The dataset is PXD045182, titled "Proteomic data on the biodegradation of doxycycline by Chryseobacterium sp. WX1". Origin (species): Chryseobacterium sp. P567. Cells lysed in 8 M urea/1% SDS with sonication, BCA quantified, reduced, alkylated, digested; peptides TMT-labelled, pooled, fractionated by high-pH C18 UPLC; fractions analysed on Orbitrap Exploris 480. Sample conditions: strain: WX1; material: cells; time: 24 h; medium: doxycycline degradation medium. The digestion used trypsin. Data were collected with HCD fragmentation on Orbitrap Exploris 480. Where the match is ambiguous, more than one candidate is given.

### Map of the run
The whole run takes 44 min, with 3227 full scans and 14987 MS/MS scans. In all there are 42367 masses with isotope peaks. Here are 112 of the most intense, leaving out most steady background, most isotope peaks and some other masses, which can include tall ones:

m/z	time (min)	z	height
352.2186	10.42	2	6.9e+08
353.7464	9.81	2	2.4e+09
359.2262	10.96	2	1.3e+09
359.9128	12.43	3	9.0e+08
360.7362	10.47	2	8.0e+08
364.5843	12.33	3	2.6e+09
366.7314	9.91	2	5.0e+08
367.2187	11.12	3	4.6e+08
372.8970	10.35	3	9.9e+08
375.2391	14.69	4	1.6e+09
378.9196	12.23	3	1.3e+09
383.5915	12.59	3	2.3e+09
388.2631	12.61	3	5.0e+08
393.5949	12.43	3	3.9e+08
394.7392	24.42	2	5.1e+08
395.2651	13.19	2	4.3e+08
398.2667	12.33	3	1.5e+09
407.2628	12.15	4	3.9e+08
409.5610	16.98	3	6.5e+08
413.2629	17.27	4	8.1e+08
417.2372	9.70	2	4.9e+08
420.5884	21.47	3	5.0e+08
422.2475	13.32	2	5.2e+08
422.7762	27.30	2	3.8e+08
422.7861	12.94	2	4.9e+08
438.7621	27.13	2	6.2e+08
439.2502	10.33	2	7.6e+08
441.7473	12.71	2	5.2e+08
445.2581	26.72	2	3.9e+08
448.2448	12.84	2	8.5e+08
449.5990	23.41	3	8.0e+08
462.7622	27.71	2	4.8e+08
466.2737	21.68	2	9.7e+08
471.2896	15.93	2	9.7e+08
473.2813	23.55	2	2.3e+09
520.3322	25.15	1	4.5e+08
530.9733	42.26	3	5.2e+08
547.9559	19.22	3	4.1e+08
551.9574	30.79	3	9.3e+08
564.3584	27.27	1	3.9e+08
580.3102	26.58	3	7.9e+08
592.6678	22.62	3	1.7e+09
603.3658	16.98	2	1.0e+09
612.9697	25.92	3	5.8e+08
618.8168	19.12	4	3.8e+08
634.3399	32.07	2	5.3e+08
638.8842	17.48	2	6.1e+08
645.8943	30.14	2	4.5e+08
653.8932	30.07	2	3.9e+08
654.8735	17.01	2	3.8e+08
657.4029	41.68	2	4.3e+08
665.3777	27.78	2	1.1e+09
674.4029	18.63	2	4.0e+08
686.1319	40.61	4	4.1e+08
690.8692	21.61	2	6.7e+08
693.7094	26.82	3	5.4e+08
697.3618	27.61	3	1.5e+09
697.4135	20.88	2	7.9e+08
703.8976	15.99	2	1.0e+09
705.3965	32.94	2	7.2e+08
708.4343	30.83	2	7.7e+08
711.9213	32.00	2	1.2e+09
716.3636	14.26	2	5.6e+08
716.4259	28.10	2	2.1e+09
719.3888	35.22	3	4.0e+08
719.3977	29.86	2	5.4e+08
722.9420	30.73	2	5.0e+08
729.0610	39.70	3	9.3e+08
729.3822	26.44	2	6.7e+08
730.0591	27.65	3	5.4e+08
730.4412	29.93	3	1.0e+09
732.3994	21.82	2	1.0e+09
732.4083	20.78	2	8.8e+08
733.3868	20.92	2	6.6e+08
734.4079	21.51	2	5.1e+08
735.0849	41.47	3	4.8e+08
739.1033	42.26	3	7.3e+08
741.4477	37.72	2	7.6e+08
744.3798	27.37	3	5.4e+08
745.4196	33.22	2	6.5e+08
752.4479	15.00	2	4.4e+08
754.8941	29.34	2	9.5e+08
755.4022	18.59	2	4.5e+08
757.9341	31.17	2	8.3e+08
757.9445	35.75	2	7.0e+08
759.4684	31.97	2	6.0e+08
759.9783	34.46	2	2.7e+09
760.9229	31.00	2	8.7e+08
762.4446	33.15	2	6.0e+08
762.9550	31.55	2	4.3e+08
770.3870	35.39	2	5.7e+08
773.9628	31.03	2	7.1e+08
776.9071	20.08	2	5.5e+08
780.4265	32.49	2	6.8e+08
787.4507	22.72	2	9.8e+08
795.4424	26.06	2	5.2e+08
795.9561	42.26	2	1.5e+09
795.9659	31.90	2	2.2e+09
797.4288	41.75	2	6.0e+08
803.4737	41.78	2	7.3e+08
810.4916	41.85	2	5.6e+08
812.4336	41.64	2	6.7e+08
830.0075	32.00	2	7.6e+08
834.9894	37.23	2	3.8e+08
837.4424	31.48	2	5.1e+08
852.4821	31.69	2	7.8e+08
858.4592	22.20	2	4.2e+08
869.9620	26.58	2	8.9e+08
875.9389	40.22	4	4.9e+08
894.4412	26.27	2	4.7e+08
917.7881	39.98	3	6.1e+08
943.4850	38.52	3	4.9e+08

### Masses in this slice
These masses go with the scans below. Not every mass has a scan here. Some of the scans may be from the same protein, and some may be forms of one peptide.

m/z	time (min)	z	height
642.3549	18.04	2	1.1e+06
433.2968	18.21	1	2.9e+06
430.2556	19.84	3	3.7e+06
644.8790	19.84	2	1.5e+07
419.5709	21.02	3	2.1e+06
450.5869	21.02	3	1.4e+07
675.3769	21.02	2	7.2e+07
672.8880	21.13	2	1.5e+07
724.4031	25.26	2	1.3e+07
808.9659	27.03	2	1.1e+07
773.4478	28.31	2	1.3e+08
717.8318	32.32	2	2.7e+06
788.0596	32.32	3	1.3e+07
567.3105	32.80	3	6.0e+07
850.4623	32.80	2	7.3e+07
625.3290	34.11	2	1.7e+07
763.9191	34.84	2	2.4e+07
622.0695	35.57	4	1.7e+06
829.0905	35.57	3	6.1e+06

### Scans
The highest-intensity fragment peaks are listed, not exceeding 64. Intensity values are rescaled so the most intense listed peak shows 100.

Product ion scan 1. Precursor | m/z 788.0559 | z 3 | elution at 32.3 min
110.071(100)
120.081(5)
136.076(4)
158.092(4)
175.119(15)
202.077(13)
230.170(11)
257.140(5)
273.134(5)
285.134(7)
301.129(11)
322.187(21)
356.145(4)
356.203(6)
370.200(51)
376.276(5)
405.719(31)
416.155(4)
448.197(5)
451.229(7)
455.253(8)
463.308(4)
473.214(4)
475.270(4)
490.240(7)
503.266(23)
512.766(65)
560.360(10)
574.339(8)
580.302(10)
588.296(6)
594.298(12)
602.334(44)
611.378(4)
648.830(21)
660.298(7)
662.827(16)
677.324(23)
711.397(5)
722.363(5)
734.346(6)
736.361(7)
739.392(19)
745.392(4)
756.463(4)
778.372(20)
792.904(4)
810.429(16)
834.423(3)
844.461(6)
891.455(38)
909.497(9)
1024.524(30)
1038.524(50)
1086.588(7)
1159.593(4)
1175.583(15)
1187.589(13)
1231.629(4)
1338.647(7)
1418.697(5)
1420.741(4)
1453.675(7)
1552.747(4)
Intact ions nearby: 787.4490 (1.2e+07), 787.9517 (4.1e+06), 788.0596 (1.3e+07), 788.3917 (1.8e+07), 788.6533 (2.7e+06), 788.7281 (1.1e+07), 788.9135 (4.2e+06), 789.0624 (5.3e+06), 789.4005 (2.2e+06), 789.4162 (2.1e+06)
Sequence: [TMT6plex]-GSEVHAVDYHFLTPEEFR [highly likely, 90%]
Matched peaks:
m/z 175.12: y1
m/z 322.19: y2
m/z 451.23: y3
m/z 677.32: y5
m/z 778.37: y6
m/z 891.46: y7
m/z 1038.52: y8
m/z 1175.58: y9
m/z 588.30: y9^2+
m/z 1338.65: y10
m/z 1453.68: y11
m/z 1552.75: y12
m/z 503.27: b3
m/z 602.33: b4
m/z 739.39: b5
m/z 370.20: b5^2+
m/z 810.43: b6
m/z 405.72: b6^2+
m/z 909.50: b7
m/z 455.25: b7^2+
m/z 1024.52: b8
m/z 512.77: b8^2+
m/z 1187.59: b9
m/z 594.30: b9^2+
m/z 662.83: b10^2+
m/z 736.36: b11^2+
m/z 792.90: b12^2+
m/z 158.09: y1-NH3
m/z 660.30: y5-NH3
m/z 834.42: b13-H2O^2+
m/z 475.27: a3
m/z 574.34: a4
m/z 711.40: a5
m/z 1159.59: a9
m/z 257.14: internal HF-CO
m/z 273.13: internal YH-CO
m/z 285.13: internal HF
m/z 301.13: internal YH
m/z 356.15: internal PEE
m/z 416.16: internal DYH
m/z 448.20: internal YHF
m/z 110.07: immonium H
m/z 120.08: immonium F
m/z 136.08: immonium Y
m/z 230.17: intact tag

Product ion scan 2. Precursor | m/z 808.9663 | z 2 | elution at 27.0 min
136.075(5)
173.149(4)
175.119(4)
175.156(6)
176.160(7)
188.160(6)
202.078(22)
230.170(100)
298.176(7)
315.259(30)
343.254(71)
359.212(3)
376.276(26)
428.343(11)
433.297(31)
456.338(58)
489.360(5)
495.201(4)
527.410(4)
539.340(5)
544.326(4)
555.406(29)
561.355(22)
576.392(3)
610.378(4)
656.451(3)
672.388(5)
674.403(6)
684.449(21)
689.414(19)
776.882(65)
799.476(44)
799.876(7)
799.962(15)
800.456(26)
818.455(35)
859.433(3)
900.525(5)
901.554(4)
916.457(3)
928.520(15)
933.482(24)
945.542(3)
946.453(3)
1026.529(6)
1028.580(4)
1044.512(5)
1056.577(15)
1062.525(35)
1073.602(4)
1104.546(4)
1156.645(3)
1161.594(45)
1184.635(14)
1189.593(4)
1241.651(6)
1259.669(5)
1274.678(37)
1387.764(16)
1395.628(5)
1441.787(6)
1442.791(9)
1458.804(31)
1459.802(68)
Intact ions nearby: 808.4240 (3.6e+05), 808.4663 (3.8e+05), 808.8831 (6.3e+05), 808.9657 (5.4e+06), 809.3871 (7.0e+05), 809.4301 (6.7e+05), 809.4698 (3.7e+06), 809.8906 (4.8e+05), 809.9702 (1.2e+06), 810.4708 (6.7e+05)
Sequence: [TMT6plex]-LIVEDEQQGK[TMT6plex] [almost certain, 99%]
Matched peaks:
m/z 376.28: y1
m/z 433.30: y2
m/z 561.36: y3
m/z 689.41: y4
m/z 818.46: y5
m/z 933.48: y6
m/z 1062.53: y7
m/z 1161.59: y8
m/z 1274.68: y9
m/z 343.25: b1
m/z 456.34: b2
m/z 555.41: b3
m/z 684.45: b4
m/z 799.48: b5
m/z 928.52: b6
m/z 1056.58: b7
m/z 1184.64: b8
m/z 1241.65: b9
m/z 544.33: y3-NH3
m/z 672.39: y4-NH3
m/z 916.46: y6-NH3
m/z 1044.51: y7-H2O
m/z 315.26: a1
m/z 428.34: a2
m/z 527.41: a3
m/z 656.45: a4
m/z 900.53: a6
m/z 1028.58: a7
m/z 1156.65: a8
m/z 799.96: p-H2O^2+
m/z 800.46: p-NH3^2+
m/z 230.17: intact tag

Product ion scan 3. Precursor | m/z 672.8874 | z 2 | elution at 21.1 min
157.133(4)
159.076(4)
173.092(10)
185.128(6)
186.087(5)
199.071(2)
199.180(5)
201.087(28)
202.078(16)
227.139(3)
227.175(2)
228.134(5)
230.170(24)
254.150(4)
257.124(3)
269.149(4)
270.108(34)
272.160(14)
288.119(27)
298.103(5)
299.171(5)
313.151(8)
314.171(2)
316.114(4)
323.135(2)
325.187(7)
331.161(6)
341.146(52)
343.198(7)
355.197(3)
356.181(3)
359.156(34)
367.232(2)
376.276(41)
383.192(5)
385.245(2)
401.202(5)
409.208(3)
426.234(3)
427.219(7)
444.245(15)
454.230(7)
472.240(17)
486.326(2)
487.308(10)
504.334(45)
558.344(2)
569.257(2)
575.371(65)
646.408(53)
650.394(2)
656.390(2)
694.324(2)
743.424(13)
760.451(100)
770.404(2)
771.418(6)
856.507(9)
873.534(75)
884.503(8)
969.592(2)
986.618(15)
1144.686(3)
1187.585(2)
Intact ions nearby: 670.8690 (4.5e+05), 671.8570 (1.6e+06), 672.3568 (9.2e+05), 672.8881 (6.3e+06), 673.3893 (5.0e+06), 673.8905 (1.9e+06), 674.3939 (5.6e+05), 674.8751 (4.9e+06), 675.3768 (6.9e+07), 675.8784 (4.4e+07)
Sequence: no confident match

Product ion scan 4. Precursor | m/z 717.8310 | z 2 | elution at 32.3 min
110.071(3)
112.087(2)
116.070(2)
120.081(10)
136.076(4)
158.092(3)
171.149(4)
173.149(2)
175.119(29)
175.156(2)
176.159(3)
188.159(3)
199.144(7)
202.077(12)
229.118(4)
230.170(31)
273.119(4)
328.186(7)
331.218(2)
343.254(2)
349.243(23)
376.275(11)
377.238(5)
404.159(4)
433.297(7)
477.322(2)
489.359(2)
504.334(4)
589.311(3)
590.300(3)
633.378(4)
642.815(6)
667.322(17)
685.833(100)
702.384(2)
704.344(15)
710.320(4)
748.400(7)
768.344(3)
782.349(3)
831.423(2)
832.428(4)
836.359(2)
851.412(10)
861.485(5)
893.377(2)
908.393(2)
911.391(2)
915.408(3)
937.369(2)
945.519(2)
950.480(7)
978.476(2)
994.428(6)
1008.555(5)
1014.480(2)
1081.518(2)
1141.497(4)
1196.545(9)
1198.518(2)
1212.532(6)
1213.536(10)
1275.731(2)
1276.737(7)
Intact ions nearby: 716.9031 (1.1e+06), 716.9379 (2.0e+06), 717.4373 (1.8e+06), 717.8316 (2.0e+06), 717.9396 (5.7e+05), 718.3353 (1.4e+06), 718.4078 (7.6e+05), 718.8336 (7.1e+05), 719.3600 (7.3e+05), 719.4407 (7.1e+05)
Sequence: [TMT6plex]-FM[Oxidation]EDFVMDR [almost certain, 99%]
Matched peaks:
m/z 175.12: y1
m/z 667.32: y5
m/z 782.35: y6
m/z 911.39: y7
m/z 377.24: b1
m/z 768.34: b4
m/z 915.41: b5
m/z 1014.48: b6
m/z 158.09: y1-NH3
m/z 273.12: y2-NH3
m/z 404.16: y3-NH3
m/z 893.38: y7-H2O
m/z 994.43: y8-CH4SO
m/z 704.34: b4-CH4SO
m/z 851.41: b5-CH4SO
m/z 950.48: b6-CH4SO
m/z 1081.52: b7-CH4SO
m/z 1196.55: b8-CH4SO
m/z 349.24: a1
m/z 685.83: p-CH4SO^2+
m/z 112.09: immonium R-NH3
m/z 120.08: immonium F
m/z 230.17: intact tag

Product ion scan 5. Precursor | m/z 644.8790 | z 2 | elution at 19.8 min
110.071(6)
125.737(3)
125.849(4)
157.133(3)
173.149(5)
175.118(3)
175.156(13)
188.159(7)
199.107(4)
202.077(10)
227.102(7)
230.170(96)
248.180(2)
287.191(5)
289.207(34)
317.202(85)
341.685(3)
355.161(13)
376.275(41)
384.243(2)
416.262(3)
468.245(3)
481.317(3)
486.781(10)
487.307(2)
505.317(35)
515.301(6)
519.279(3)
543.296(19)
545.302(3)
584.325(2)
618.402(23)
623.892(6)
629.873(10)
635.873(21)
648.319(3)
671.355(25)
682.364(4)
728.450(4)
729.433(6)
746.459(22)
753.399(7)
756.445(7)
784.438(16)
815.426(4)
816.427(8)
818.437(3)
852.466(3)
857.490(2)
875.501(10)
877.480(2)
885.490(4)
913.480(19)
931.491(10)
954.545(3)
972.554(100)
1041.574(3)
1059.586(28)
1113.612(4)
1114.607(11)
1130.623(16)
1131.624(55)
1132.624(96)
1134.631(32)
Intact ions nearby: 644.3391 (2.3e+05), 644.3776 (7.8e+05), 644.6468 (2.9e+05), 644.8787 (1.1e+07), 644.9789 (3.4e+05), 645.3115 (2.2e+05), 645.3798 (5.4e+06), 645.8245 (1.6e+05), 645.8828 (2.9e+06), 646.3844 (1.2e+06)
Sequence: [TMT6plex]-SPEQIEK[TMT6plex] [almost certain, 99%]
Matched peaks:
m/z 376.28: y1
m/z 505.32: y2
m/z 618.40: y3
m/z 746.46: y4
m/z 875.50: y5
m/z 972.55: y6
m/z 486.78: y6^2+
m/z 317.20: b1
m/z 543.30: b3
m/z 671.36: b4
m/z 784.44: b5
m/z 913.48: b6
m/z 487.31: y2-H2O
m/z 728.45: y4-H2O
m/z 729.43: y4-NH3
m/z 857.49: y5-H2O
m/z 954.55: y6-H2O
m/z 289.21: a1
m/z 515.30: a3
m/z 756.45: a5
m/z 885.49: a6
m/z 635.87: p-H2O^2+
m/z 199.11: internal PE-CO
m/z 227.10: internal PE
m/z 355.16: internal PEQ
m/z 468.25: internal PEQI
m/z 230.17: intact tag

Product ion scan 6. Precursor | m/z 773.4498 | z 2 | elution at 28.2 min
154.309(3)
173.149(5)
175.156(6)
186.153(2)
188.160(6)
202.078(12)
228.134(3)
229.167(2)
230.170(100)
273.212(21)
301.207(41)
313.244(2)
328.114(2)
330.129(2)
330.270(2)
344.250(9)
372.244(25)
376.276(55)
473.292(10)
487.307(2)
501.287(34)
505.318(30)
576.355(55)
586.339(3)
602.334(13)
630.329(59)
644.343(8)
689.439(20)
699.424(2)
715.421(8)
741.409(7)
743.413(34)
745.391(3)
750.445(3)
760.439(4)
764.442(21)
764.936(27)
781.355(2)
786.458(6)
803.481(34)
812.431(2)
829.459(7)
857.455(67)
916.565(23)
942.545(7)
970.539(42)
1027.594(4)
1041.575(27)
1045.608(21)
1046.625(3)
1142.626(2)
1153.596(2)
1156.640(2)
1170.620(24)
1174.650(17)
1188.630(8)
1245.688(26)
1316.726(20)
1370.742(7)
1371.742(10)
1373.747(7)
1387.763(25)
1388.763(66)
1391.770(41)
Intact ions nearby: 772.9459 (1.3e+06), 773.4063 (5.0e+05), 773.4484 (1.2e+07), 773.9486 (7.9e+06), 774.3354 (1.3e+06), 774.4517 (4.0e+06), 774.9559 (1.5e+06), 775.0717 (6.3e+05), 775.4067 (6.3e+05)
Sequence: [TMT6plex]-AAEELNIAEK[TMT6plex] [almost certain, 99%]
Matched peaks:
m/z 376.28: y1
m/z 505.32: y2
m/z 576.36: y3
m/z 689.44: y4
m/z 803.48: y5
m/z 916.57: y6
m/z 1045.61: y7
m/z 1174.65: y8
m/z 1245.69: y9
m/z 301.21: b1
m/z 372.24: b2
m/z 501.29: b3
m/z 630.33: b4
m/z 743.41: b5
m/z 857.46: b6
m/z 970.54: b7
m/z 1041.58: b8
m/z 1170.62: b9
m/z 487.31: y2-H2O
m/z 786.46: y5-NH3
m/z 1027.59: y7-H2O
m/z 1156.64: y8-H2O
m/z 1153.60: b9-NH3
m/z 273.21: a1
m/z 344.25: a2
m/z 473.29: a3
m/z 602.33: a4
m/z 715.42: a5
m/z 829.46: a6
m/z 942.55: a7
m/z 1142.63: a9
m/z 764.44: p-H2O^2+
m/z 764.94: p-NH3^2+
m/z 228.13: internal LN
m/z 330.13: internal AEE
m/z 230.17: intact tag

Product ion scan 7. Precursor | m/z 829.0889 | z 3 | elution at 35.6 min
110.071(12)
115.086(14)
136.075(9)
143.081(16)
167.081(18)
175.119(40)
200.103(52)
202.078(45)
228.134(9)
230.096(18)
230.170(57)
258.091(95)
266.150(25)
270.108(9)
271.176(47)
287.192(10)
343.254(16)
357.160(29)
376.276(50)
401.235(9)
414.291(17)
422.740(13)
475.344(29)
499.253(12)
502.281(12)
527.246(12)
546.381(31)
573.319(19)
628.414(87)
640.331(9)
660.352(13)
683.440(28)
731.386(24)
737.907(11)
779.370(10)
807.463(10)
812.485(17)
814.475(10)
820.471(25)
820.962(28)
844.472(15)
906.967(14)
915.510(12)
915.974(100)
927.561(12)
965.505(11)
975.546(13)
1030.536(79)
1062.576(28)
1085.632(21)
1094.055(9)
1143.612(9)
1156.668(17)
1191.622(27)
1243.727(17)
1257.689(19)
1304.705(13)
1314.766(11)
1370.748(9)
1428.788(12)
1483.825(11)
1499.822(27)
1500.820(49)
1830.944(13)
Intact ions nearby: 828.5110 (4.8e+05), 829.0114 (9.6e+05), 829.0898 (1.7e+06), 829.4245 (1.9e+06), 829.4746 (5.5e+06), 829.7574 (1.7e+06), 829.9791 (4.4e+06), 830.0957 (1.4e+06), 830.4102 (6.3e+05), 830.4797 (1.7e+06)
Sequence: AAGVPC[Carbamidomethyl]VPGSDGLIESYEHAVK[TMT6plex] [almost certain, 99%]
Matched peaks:
m/z 376.28: y1
m/z 475.34: y2
m/z 546.38: y3
m/z 683.44: y4
m/z 812.49: y5
m/z 975.55: y6
m/z 1062.58: y7
m/z 1191.62: y8
m/z 1304.71: y9
m/z 737.91: y11^2+
m/z 1830.94: y15
m/z 915.97: y15^2+
m/z 965.51: y16^2+
m/z 1094.06: y18^2+
m/z 143.08: b2
m/z 200.10: b3
m/z 906.97: y15-H2O^2+
m/z 115.09: a2
m/z 228.13: internal AGV
m/z 357.16: internal VPC[Carbamidomethyl]
m/z 527.25: internal PGSDGL
m/z 110.07: immonium H
m/z 136.08: immonium Y
m/z 230.17: intact tag

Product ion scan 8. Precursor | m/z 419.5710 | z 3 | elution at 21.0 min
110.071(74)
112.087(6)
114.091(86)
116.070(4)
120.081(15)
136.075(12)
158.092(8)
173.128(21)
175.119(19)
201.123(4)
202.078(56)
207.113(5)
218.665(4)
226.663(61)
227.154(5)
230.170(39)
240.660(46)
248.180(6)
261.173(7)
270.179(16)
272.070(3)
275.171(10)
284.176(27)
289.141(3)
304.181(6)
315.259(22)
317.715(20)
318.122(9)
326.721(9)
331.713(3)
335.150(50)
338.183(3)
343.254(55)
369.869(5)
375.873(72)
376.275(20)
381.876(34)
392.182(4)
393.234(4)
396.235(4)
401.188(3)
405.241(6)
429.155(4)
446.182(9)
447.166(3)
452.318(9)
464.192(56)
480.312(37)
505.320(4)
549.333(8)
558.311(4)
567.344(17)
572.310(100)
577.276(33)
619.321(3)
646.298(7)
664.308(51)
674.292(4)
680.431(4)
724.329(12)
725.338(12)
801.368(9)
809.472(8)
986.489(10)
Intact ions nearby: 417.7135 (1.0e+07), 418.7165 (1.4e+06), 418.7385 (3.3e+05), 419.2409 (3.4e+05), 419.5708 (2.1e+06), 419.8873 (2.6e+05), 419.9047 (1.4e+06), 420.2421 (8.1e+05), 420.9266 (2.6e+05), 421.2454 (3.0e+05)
Sequence: [TMT6plex]-LHSIEC[Carbamidomethyl]RI [highly likely, 90%]
Matched peaks:
m/z 577.28: y4
m/z 289.14: y4^2+
m/z 343.25: b1
m/z 480.31: b2
m/z 240.66: b2^2+
m/z 567.34: b3
m/z 284.18: b3^2+
m/z 680.43: b4
m/z 809.47: b5
m/z 405.24: b5^2+
m/z 114.09: y1-H2O
m/z 549.33: b3-H2O
m/z 275.17: b3-H2O^2+
m/z 331.71: b4-H2O^2+
m/z 396.24: b5-H2O^2+
m/z 315.26: a1
m/z 452.32: a2
m/z 338.18: internal HSI
m/z 446.18: internal EC[Carbamidomethyl]R
m/z 110.07: immonium H
m/z 112.09: immonium R-NH3
m/z 230.17: intact tag

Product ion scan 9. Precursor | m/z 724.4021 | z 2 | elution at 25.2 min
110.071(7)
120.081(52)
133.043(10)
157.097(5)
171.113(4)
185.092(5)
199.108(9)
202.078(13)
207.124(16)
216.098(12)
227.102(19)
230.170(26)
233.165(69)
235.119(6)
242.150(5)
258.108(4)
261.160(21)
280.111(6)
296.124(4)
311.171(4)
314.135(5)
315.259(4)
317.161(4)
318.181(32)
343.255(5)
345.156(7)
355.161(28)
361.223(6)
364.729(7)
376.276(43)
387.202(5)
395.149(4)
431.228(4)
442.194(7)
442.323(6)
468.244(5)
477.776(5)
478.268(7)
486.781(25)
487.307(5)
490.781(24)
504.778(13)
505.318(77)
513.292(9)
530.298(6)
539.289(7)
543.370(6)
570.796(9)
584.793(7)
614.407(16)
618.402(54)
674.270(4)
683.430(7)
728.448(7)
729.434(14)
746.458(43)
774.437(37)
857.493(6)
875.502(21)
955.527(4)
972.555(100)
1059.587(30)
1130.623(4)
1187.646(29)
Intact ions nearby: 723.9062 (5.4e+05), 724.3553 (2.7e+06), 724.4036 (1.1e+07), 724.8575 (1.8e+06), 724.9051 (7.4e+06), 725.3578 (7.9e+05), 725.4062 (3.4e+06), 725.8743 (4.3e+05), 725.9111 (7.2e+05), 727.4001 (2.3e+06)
Relative to scan 5, this peptide measures about 159.05 Da heavier. Shared peaks include that scan's y1, y2, y3, y4, y5, y6 and y6^2+.
Sequence: FIGASPEQIEK[TMT6plex] [almost certain, 99%]
Matched peaks:
m/z 376.28: y1
m/z 505.32: y2
m/z 618.40: y3
m/z 746.46: y4
m/z 875.50: y5
m/z 972.56: y6
m/z 486.78: y6^2+
m/z 1059.59: y7
m/z 530.30: y7^2+
m/z 1130.62: y8
m/z 1187.65: y9
m/z 261.16: b2
m/z 318.18: b3
m/z 487.31: y2-H2O
m/z 728.45: y4-H2O
m/z 729.43: y4-NH3
m/z 857.49: y5-H2O
m/z 955.53: y6-NH3
m/z 477.78: y6-H2O^2+
m/z 478.27: y6-NH3^2+
m/z 233.17: a2
m/z 157.10: internal SP-CO
m/z 171.11: internal IG
m/z 185.09: internal SP
m/z 199.11: internal PE-CO
m/z 216.10: internal GAS
m/z 227.10: internal PE
m/z 242.15: internal QI
m/z 258.11: internal EQ
m/z 296.12: internal SPE-H2O
m/z 314.14: internal SPE
m/z 355.16: internal PEQ
m/z 442.19: internal SPEQ
m/z 468.24: internal PEQI
m/z 120.08: immonium F
m/z 230.17: intact tag

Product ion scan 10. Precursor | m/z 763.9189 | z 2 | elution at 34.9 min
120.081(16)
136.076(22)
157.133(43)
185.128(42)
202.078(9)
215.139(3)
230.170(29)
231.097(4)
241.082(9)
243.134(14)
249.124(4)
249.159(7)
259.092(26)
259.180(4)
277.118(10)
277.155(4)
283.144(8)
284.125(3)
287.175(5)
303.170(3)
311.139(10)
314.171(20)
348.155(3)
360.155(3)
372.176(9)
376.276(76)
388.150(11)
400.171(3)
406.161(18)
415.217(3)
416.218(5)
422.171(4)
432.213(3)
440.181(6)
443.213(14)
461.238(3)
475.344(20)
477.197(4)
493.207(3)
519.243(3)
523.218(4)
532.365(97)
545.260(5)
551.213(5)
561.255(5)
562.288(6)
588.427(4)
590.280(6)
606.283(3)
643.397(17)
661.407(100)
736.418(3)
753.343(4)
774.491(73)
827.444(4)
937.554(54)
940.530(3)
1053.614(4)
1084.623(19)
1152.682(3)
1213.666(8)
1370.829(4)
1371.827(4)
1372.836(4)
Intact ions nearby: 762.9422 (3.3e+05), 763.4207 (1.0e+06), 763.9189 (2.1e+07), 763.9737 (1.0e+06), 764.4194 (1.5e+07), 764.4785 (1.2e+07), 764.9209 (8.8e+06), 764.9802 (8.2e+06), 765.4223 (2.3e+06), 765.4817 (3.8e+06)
Sequence: ALEEFYIEGVK[TMT6plex] [almost certain, 99%]
Matched peaks:
m/z 376.28: y1
m/z 475.34: y2
m/z 532.37: y3
m/z 661.41: y4
m/z 774.49: y5
m/z 937.55: y6
m/z 1084.62: y7
m/z 1213.67: y8
m/z 185.13: b2
m/z 314.17: b3
m/z 443.21: b4
m/z 590.28: b5
m/z 753.34: b6
m/z 643.40: y4-H2O
m/z 157.13: a2
m/z 415.22: a4
m/z 562.29: a5
m/z 215.14: internal LE-CO
m/z 231.10: internal EE-CO
m/z 241.08: internal EE-H2O
m/z 243.13: internal LE
m/z 249.12: internal EF-CO
m/z 249.16: internal YI-CO
m/z 259.09: internal EE
m/z 277.12: internal EF
m/z 277.16: internal YI
m/z 283.14: internal FY-CO
m/z 311.14: internal FY
m/z 372.18: internal LEE
m/z 388.15: internal EEF-H2O
m/z 406.16: internal EEF
m/z 422.17: internal EFY-H2O
m/z 440.18: internal EFY
m/z 519.24: internal LEEF
m/z 120.08: immonium F
m/z 136.08: immonium Y
m/z 230.17: intact tag

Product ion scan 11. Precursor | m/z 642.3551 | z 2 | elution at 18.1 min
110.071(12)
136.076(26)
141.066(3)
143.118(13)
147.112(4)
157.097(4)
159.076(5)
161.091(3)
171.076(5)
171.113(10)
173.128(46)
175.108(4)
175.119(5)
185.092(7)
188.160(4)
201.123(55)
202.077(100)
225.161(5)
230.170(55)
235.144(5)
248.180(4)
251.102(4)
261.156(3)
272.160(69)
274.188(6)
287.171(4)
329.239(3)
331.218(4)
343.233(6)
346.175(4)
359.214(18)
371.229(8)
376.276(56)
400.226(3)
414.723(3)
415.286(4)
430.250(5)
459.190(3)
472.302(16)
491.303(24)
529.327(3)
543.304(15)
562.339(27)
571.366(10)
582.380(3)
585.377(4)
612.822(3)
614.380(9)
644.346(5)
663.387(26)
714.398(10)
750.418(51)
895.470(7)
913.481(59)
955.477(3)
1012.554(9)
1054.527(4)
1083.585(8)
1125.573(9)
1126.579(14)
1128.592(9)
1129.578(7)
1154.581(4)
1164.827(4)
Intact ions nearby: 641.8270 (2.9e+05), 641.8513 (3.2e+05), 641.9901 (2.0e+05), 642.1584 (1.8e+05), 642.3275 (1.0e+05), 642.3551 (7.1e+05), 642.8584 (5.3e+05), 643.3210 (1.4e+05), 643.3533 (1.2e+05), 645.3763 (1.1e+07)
Sequence: TVAVYSTADK[TMT6plex] [almost certain, 99%]
Matched peaks:
m/z 376.28: y1
m/z 491.30: y2
m/z 562.34: y3
m/z 663.39: y4
m/z 750.42: y5
m/z 913.48: y6
m/z 1012.55: y7
m/z 1083.59: y8
m/z 201.12: b2
m/z 272.16: b3
m/z 371.23: b4
m/z 895.47: y6-H2O
m/z 173.13: a2
m/z 343.23: a4
m/z 143.12: internal VA-CO
m/z 171.11: internal VA
m/z 251.10: internal YS
m/z 136.08: immonium Y
m/z 230.17: intact tag

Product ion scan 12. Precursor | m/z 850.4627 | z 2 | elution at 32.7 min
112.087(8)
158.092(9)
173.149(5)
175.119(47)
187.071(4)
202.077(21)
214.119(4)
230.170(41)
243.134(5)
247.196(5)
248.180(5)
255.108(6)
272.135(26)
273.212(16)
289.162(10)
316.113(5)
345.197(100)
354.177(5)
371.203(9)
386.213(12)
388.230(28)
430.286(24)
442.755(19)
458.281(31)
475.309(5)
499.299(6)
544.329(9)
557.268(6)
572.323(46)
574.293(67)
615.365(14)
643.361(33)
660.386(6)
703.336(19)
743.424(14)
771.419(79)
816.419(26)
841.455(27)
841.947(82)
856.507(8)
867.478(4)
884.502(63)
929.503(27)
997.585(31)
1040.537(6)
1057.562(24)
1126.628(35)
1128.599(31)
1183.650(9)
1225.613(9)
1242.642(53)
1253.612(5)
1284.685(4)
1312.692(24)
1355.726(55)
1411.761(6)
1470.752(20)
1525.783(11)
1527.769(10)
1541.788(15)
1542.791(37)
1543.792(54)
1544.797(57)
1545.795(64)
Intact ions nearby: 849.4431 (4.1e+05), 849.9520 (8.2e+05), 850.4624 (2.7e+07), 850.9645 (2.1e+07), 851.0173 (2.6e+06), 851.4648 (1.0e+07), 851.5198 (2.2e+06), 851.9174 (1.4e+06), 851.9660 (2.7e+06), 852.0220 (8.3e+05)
Sequence: [TMT6plex]-DINAQLLEGEVNR [almost certain, 99%]
Matched peaks:
m/z 175.12: y1
m/z 289.16: y2
m/z 388.23: y3
m/z 574.29: y5
m/z 703.34: y6
m/z 816.42: y7
m/z 929.50: y8
m/z 1057.56: y9
m/z 1128.60: y10
m/z 1242.64: y11
m/z 1355.73: y12
m/z 345.20: b1
m/z 458.28: b2
m/z 572.32: b3
m/z 643.36: b4
m/z 771.42: b5
m/z 884.50: b6
m/z 997.59: b7
m/z 1126.63: b8
m/z 1183.65: b9
m/z 1312.69: b10
m/z 1411.76: b11
m/z 158.09: y1-NH3
m/z 272.14: y2-NH3
m/z 371.20: y3-NH3
m/z 557.27: y5-NH3
m/z 1040.54: y9-NH3
m/z 1225.61: y11-NH3
m/z 867.48: b6-NH3
m/z 430.29: a2
m/z 544.33: a3
m/z 615.37: a4
m/z 743.42: a5
m/z 856.51: a6
m/z 841.46: p-H2O^2+
m/z 841.95: p-NH3^2+
m/z 187.07: internal EG
m/z 214.12: internal VN
m/z 243.13: internal LE
m/z 316.11: internal EGE
m/z 112.09: immonium R-NH3
m/z 230.17: intact tag

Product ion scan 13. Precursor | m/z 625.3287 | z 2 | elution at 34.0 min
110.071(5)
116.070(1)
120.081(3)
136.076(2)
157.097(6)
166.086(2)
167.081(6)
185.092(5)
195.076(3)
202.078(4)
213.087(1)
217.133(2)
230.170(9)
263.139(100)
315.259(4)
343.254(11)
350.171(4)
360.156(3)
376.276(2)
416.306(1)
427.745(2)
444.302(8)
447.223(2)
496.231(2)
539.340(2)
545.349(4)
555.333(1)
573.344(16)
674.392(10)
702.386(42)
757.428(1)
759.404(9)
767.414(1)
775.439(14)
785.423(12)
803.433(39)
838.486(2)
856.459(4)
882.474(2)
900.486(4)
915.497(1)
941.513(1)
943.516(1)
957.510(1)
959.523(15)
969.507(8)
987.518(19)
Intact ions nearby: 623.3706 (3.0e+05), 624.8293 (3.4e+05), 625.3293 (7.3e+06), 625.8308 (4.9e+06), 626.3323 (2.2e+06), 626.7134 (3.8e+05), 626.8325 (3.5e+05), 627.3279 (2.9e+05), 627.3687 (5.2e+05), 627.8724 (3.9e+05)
Sequence: [TMT6plex]-LTEETPSPF [almost certain, 99%]
Matched peaks:
m/z 166.09: y1
m/z 263.14: y2
m/z 350.17: y3
m/z 447.22: y4
m/z 343.25: b1
m/z 444.30: b2
m/z 573.34: b3
m/z 702.39: b4
m/z 803.43: b5
m/z 900.49: b6
m/z 987.52: b7
m/z 555.33: b3-H2O
m/z 785.42: b5-H2O
m/z 882.47: b6-H2O
m/z 969.51: b7-H2O
m/z 315.26: a1
m/z 416.31: a2
m/z 545.35: a3
m/z 674.39: a4
m/z 775.44: a5
m/z 959.52: a7
m/z 157.10: internal PS-CO
m/z 167.08: internal PS-H2O
m/z 185.09: internal PS
m/z 120.08: immonium F
m/z 230.17: intact tag

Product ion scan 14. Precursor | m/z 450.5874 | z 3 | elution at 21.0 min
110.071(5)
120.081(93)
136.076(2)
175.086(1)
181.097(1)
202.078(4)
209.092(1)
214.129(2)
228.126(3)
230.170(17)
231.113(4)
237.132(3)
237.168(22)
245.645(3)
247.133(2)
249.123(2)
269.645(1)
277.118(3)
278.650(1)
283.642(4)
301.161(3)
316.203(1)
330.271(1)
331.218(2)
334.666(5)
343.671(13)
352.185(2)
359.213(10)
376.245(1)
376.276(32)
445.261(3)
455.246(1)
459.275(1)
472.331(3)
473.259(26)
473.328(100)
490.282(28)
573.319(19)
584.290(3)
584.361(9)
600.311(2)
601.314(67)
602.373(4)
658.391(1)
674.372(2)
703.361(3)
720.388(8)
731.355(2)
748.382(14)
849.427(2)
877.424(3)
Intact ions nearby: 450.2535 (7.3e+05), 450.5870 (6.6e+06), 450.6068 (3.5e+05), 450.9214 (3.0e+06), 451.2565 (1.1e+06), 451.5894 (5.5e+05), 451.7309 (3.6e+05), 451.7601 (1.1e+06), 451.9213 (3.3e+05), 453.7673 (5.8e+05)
Sequence: [TMT6plex]-ENQFEPK[TMT6plex] [almost certain, 99%]
Matched peaks:
m/z 376.28: y1
m/z 473.33: y2
m/z 237.17: y2^2+
m/z 602.37: y3
m/z 359.21: b1
m/z 473.26: b2
m/z 601.31: b3
m/z 748.38: b4
m/z 877.42: b5
m/z 584.36: y3-H2O
m/z 455.25: b2-H2O
m/z 584.29: b3-NH3
m/z 731.36: b4-NH3
m/z 331.22: a1
m/z 445.26: a2
m/z 573.32: a3
m/z 720.39: a4
m/z 849.43: a5
m/z 249.12: internal FE-CO
m/z 277.12: internal FE
m/z 120.08: immonium F
m/z 230.17: intact tag

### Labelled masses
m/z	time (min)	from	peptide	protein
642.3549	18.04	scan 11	TVAVYSTADK[TMT6plex]	accC
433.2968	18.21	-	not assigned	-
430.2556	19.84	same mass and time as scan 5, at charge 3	[TMT6plex]-SPEQIEK[TMT6plex]	accC
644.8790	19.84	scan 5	[TMT6plex]-SPEQIEK[TMT6plex]	accC
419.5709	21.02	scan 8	[TMT6plex]-LHSIEC[Carbamidomethyl]RI	accC
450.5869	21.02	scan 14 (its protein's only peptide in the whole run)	[TMT6plex]-ENQFEPK[TMT6plex]	DUF1599 domain-containing protein (A0AAD1DY31) (rests on one peptide)
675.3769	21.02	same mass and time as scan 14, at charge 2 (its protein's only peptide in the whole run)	[TMT6plex]-ENQFEPK[TMT6plex]	DUF1599 domain-containing protein (A0AAD1DY31) (rests on one peptide)
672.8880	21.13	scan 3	not assigned	-
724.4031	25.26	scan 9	FIGASPEQIEK[TMT6plex]	accC
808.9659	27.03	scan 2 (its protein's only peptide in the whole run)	[TMT6plex]-LIVEDEQQGK[TMT6plex]	DUF1016 domain-containing protein (A0A411DPY4) (rests on one peptide)
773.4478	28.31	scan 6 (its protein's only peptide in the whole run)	[TMT6plex]-AAEELNIAEK[TMT6plex]	Tetratricopeptide repeat protein (A0A411DS51) (rests on one peptide)
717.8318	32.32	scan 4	[TMT6plex]-FM[Oxidation]EDFVMDR	accC
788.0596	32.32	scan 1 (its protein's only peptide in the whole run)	[TMT6plex]-GSEVHAVDYHFLTPEEFR	gmk (rests on one peptide)
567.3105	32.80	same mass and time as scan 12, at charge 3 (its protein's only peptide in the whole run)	[TMT6plex]-DINAQLLEGEVNR	Gamma carbonic anhydrase family protein (A0A1Z3W4E7) (rests on one peptide)
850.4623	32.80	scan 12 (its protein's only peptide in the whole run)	[TMT6plex]-DINAQLLEGEVNR	Gamma carbonic anhydrase family protein (A0A1Z3W4E7) (rests on one peptide)
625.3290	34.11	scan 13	[TMT6plex]-LTEETPSPF	accC
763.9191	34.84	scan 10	ALEEFYIEGVK[TMT6plex]	accC
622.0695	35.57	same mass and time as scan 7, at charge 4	AAGVPC[Carbamidomethyl]VPGSDGLIESYEHAVK[TMT6plex]	accC
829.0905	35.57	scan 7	AAGVPC[Carbamidomethyl]VPGSDGLIESYEHAVK[TMT6plex]	accC

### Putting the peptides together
- Scans 4, 5, 7, 8, 9, 10, 11 and 13: 8 peptides of Biotin carboxylase (accC, A0A1Z3W569, Chryseobacterium indologenes). These scans cover residues 28-37, 102-112, 125-146, 238-246, 330-337, 404-414 and 438-446 of its 451 residues.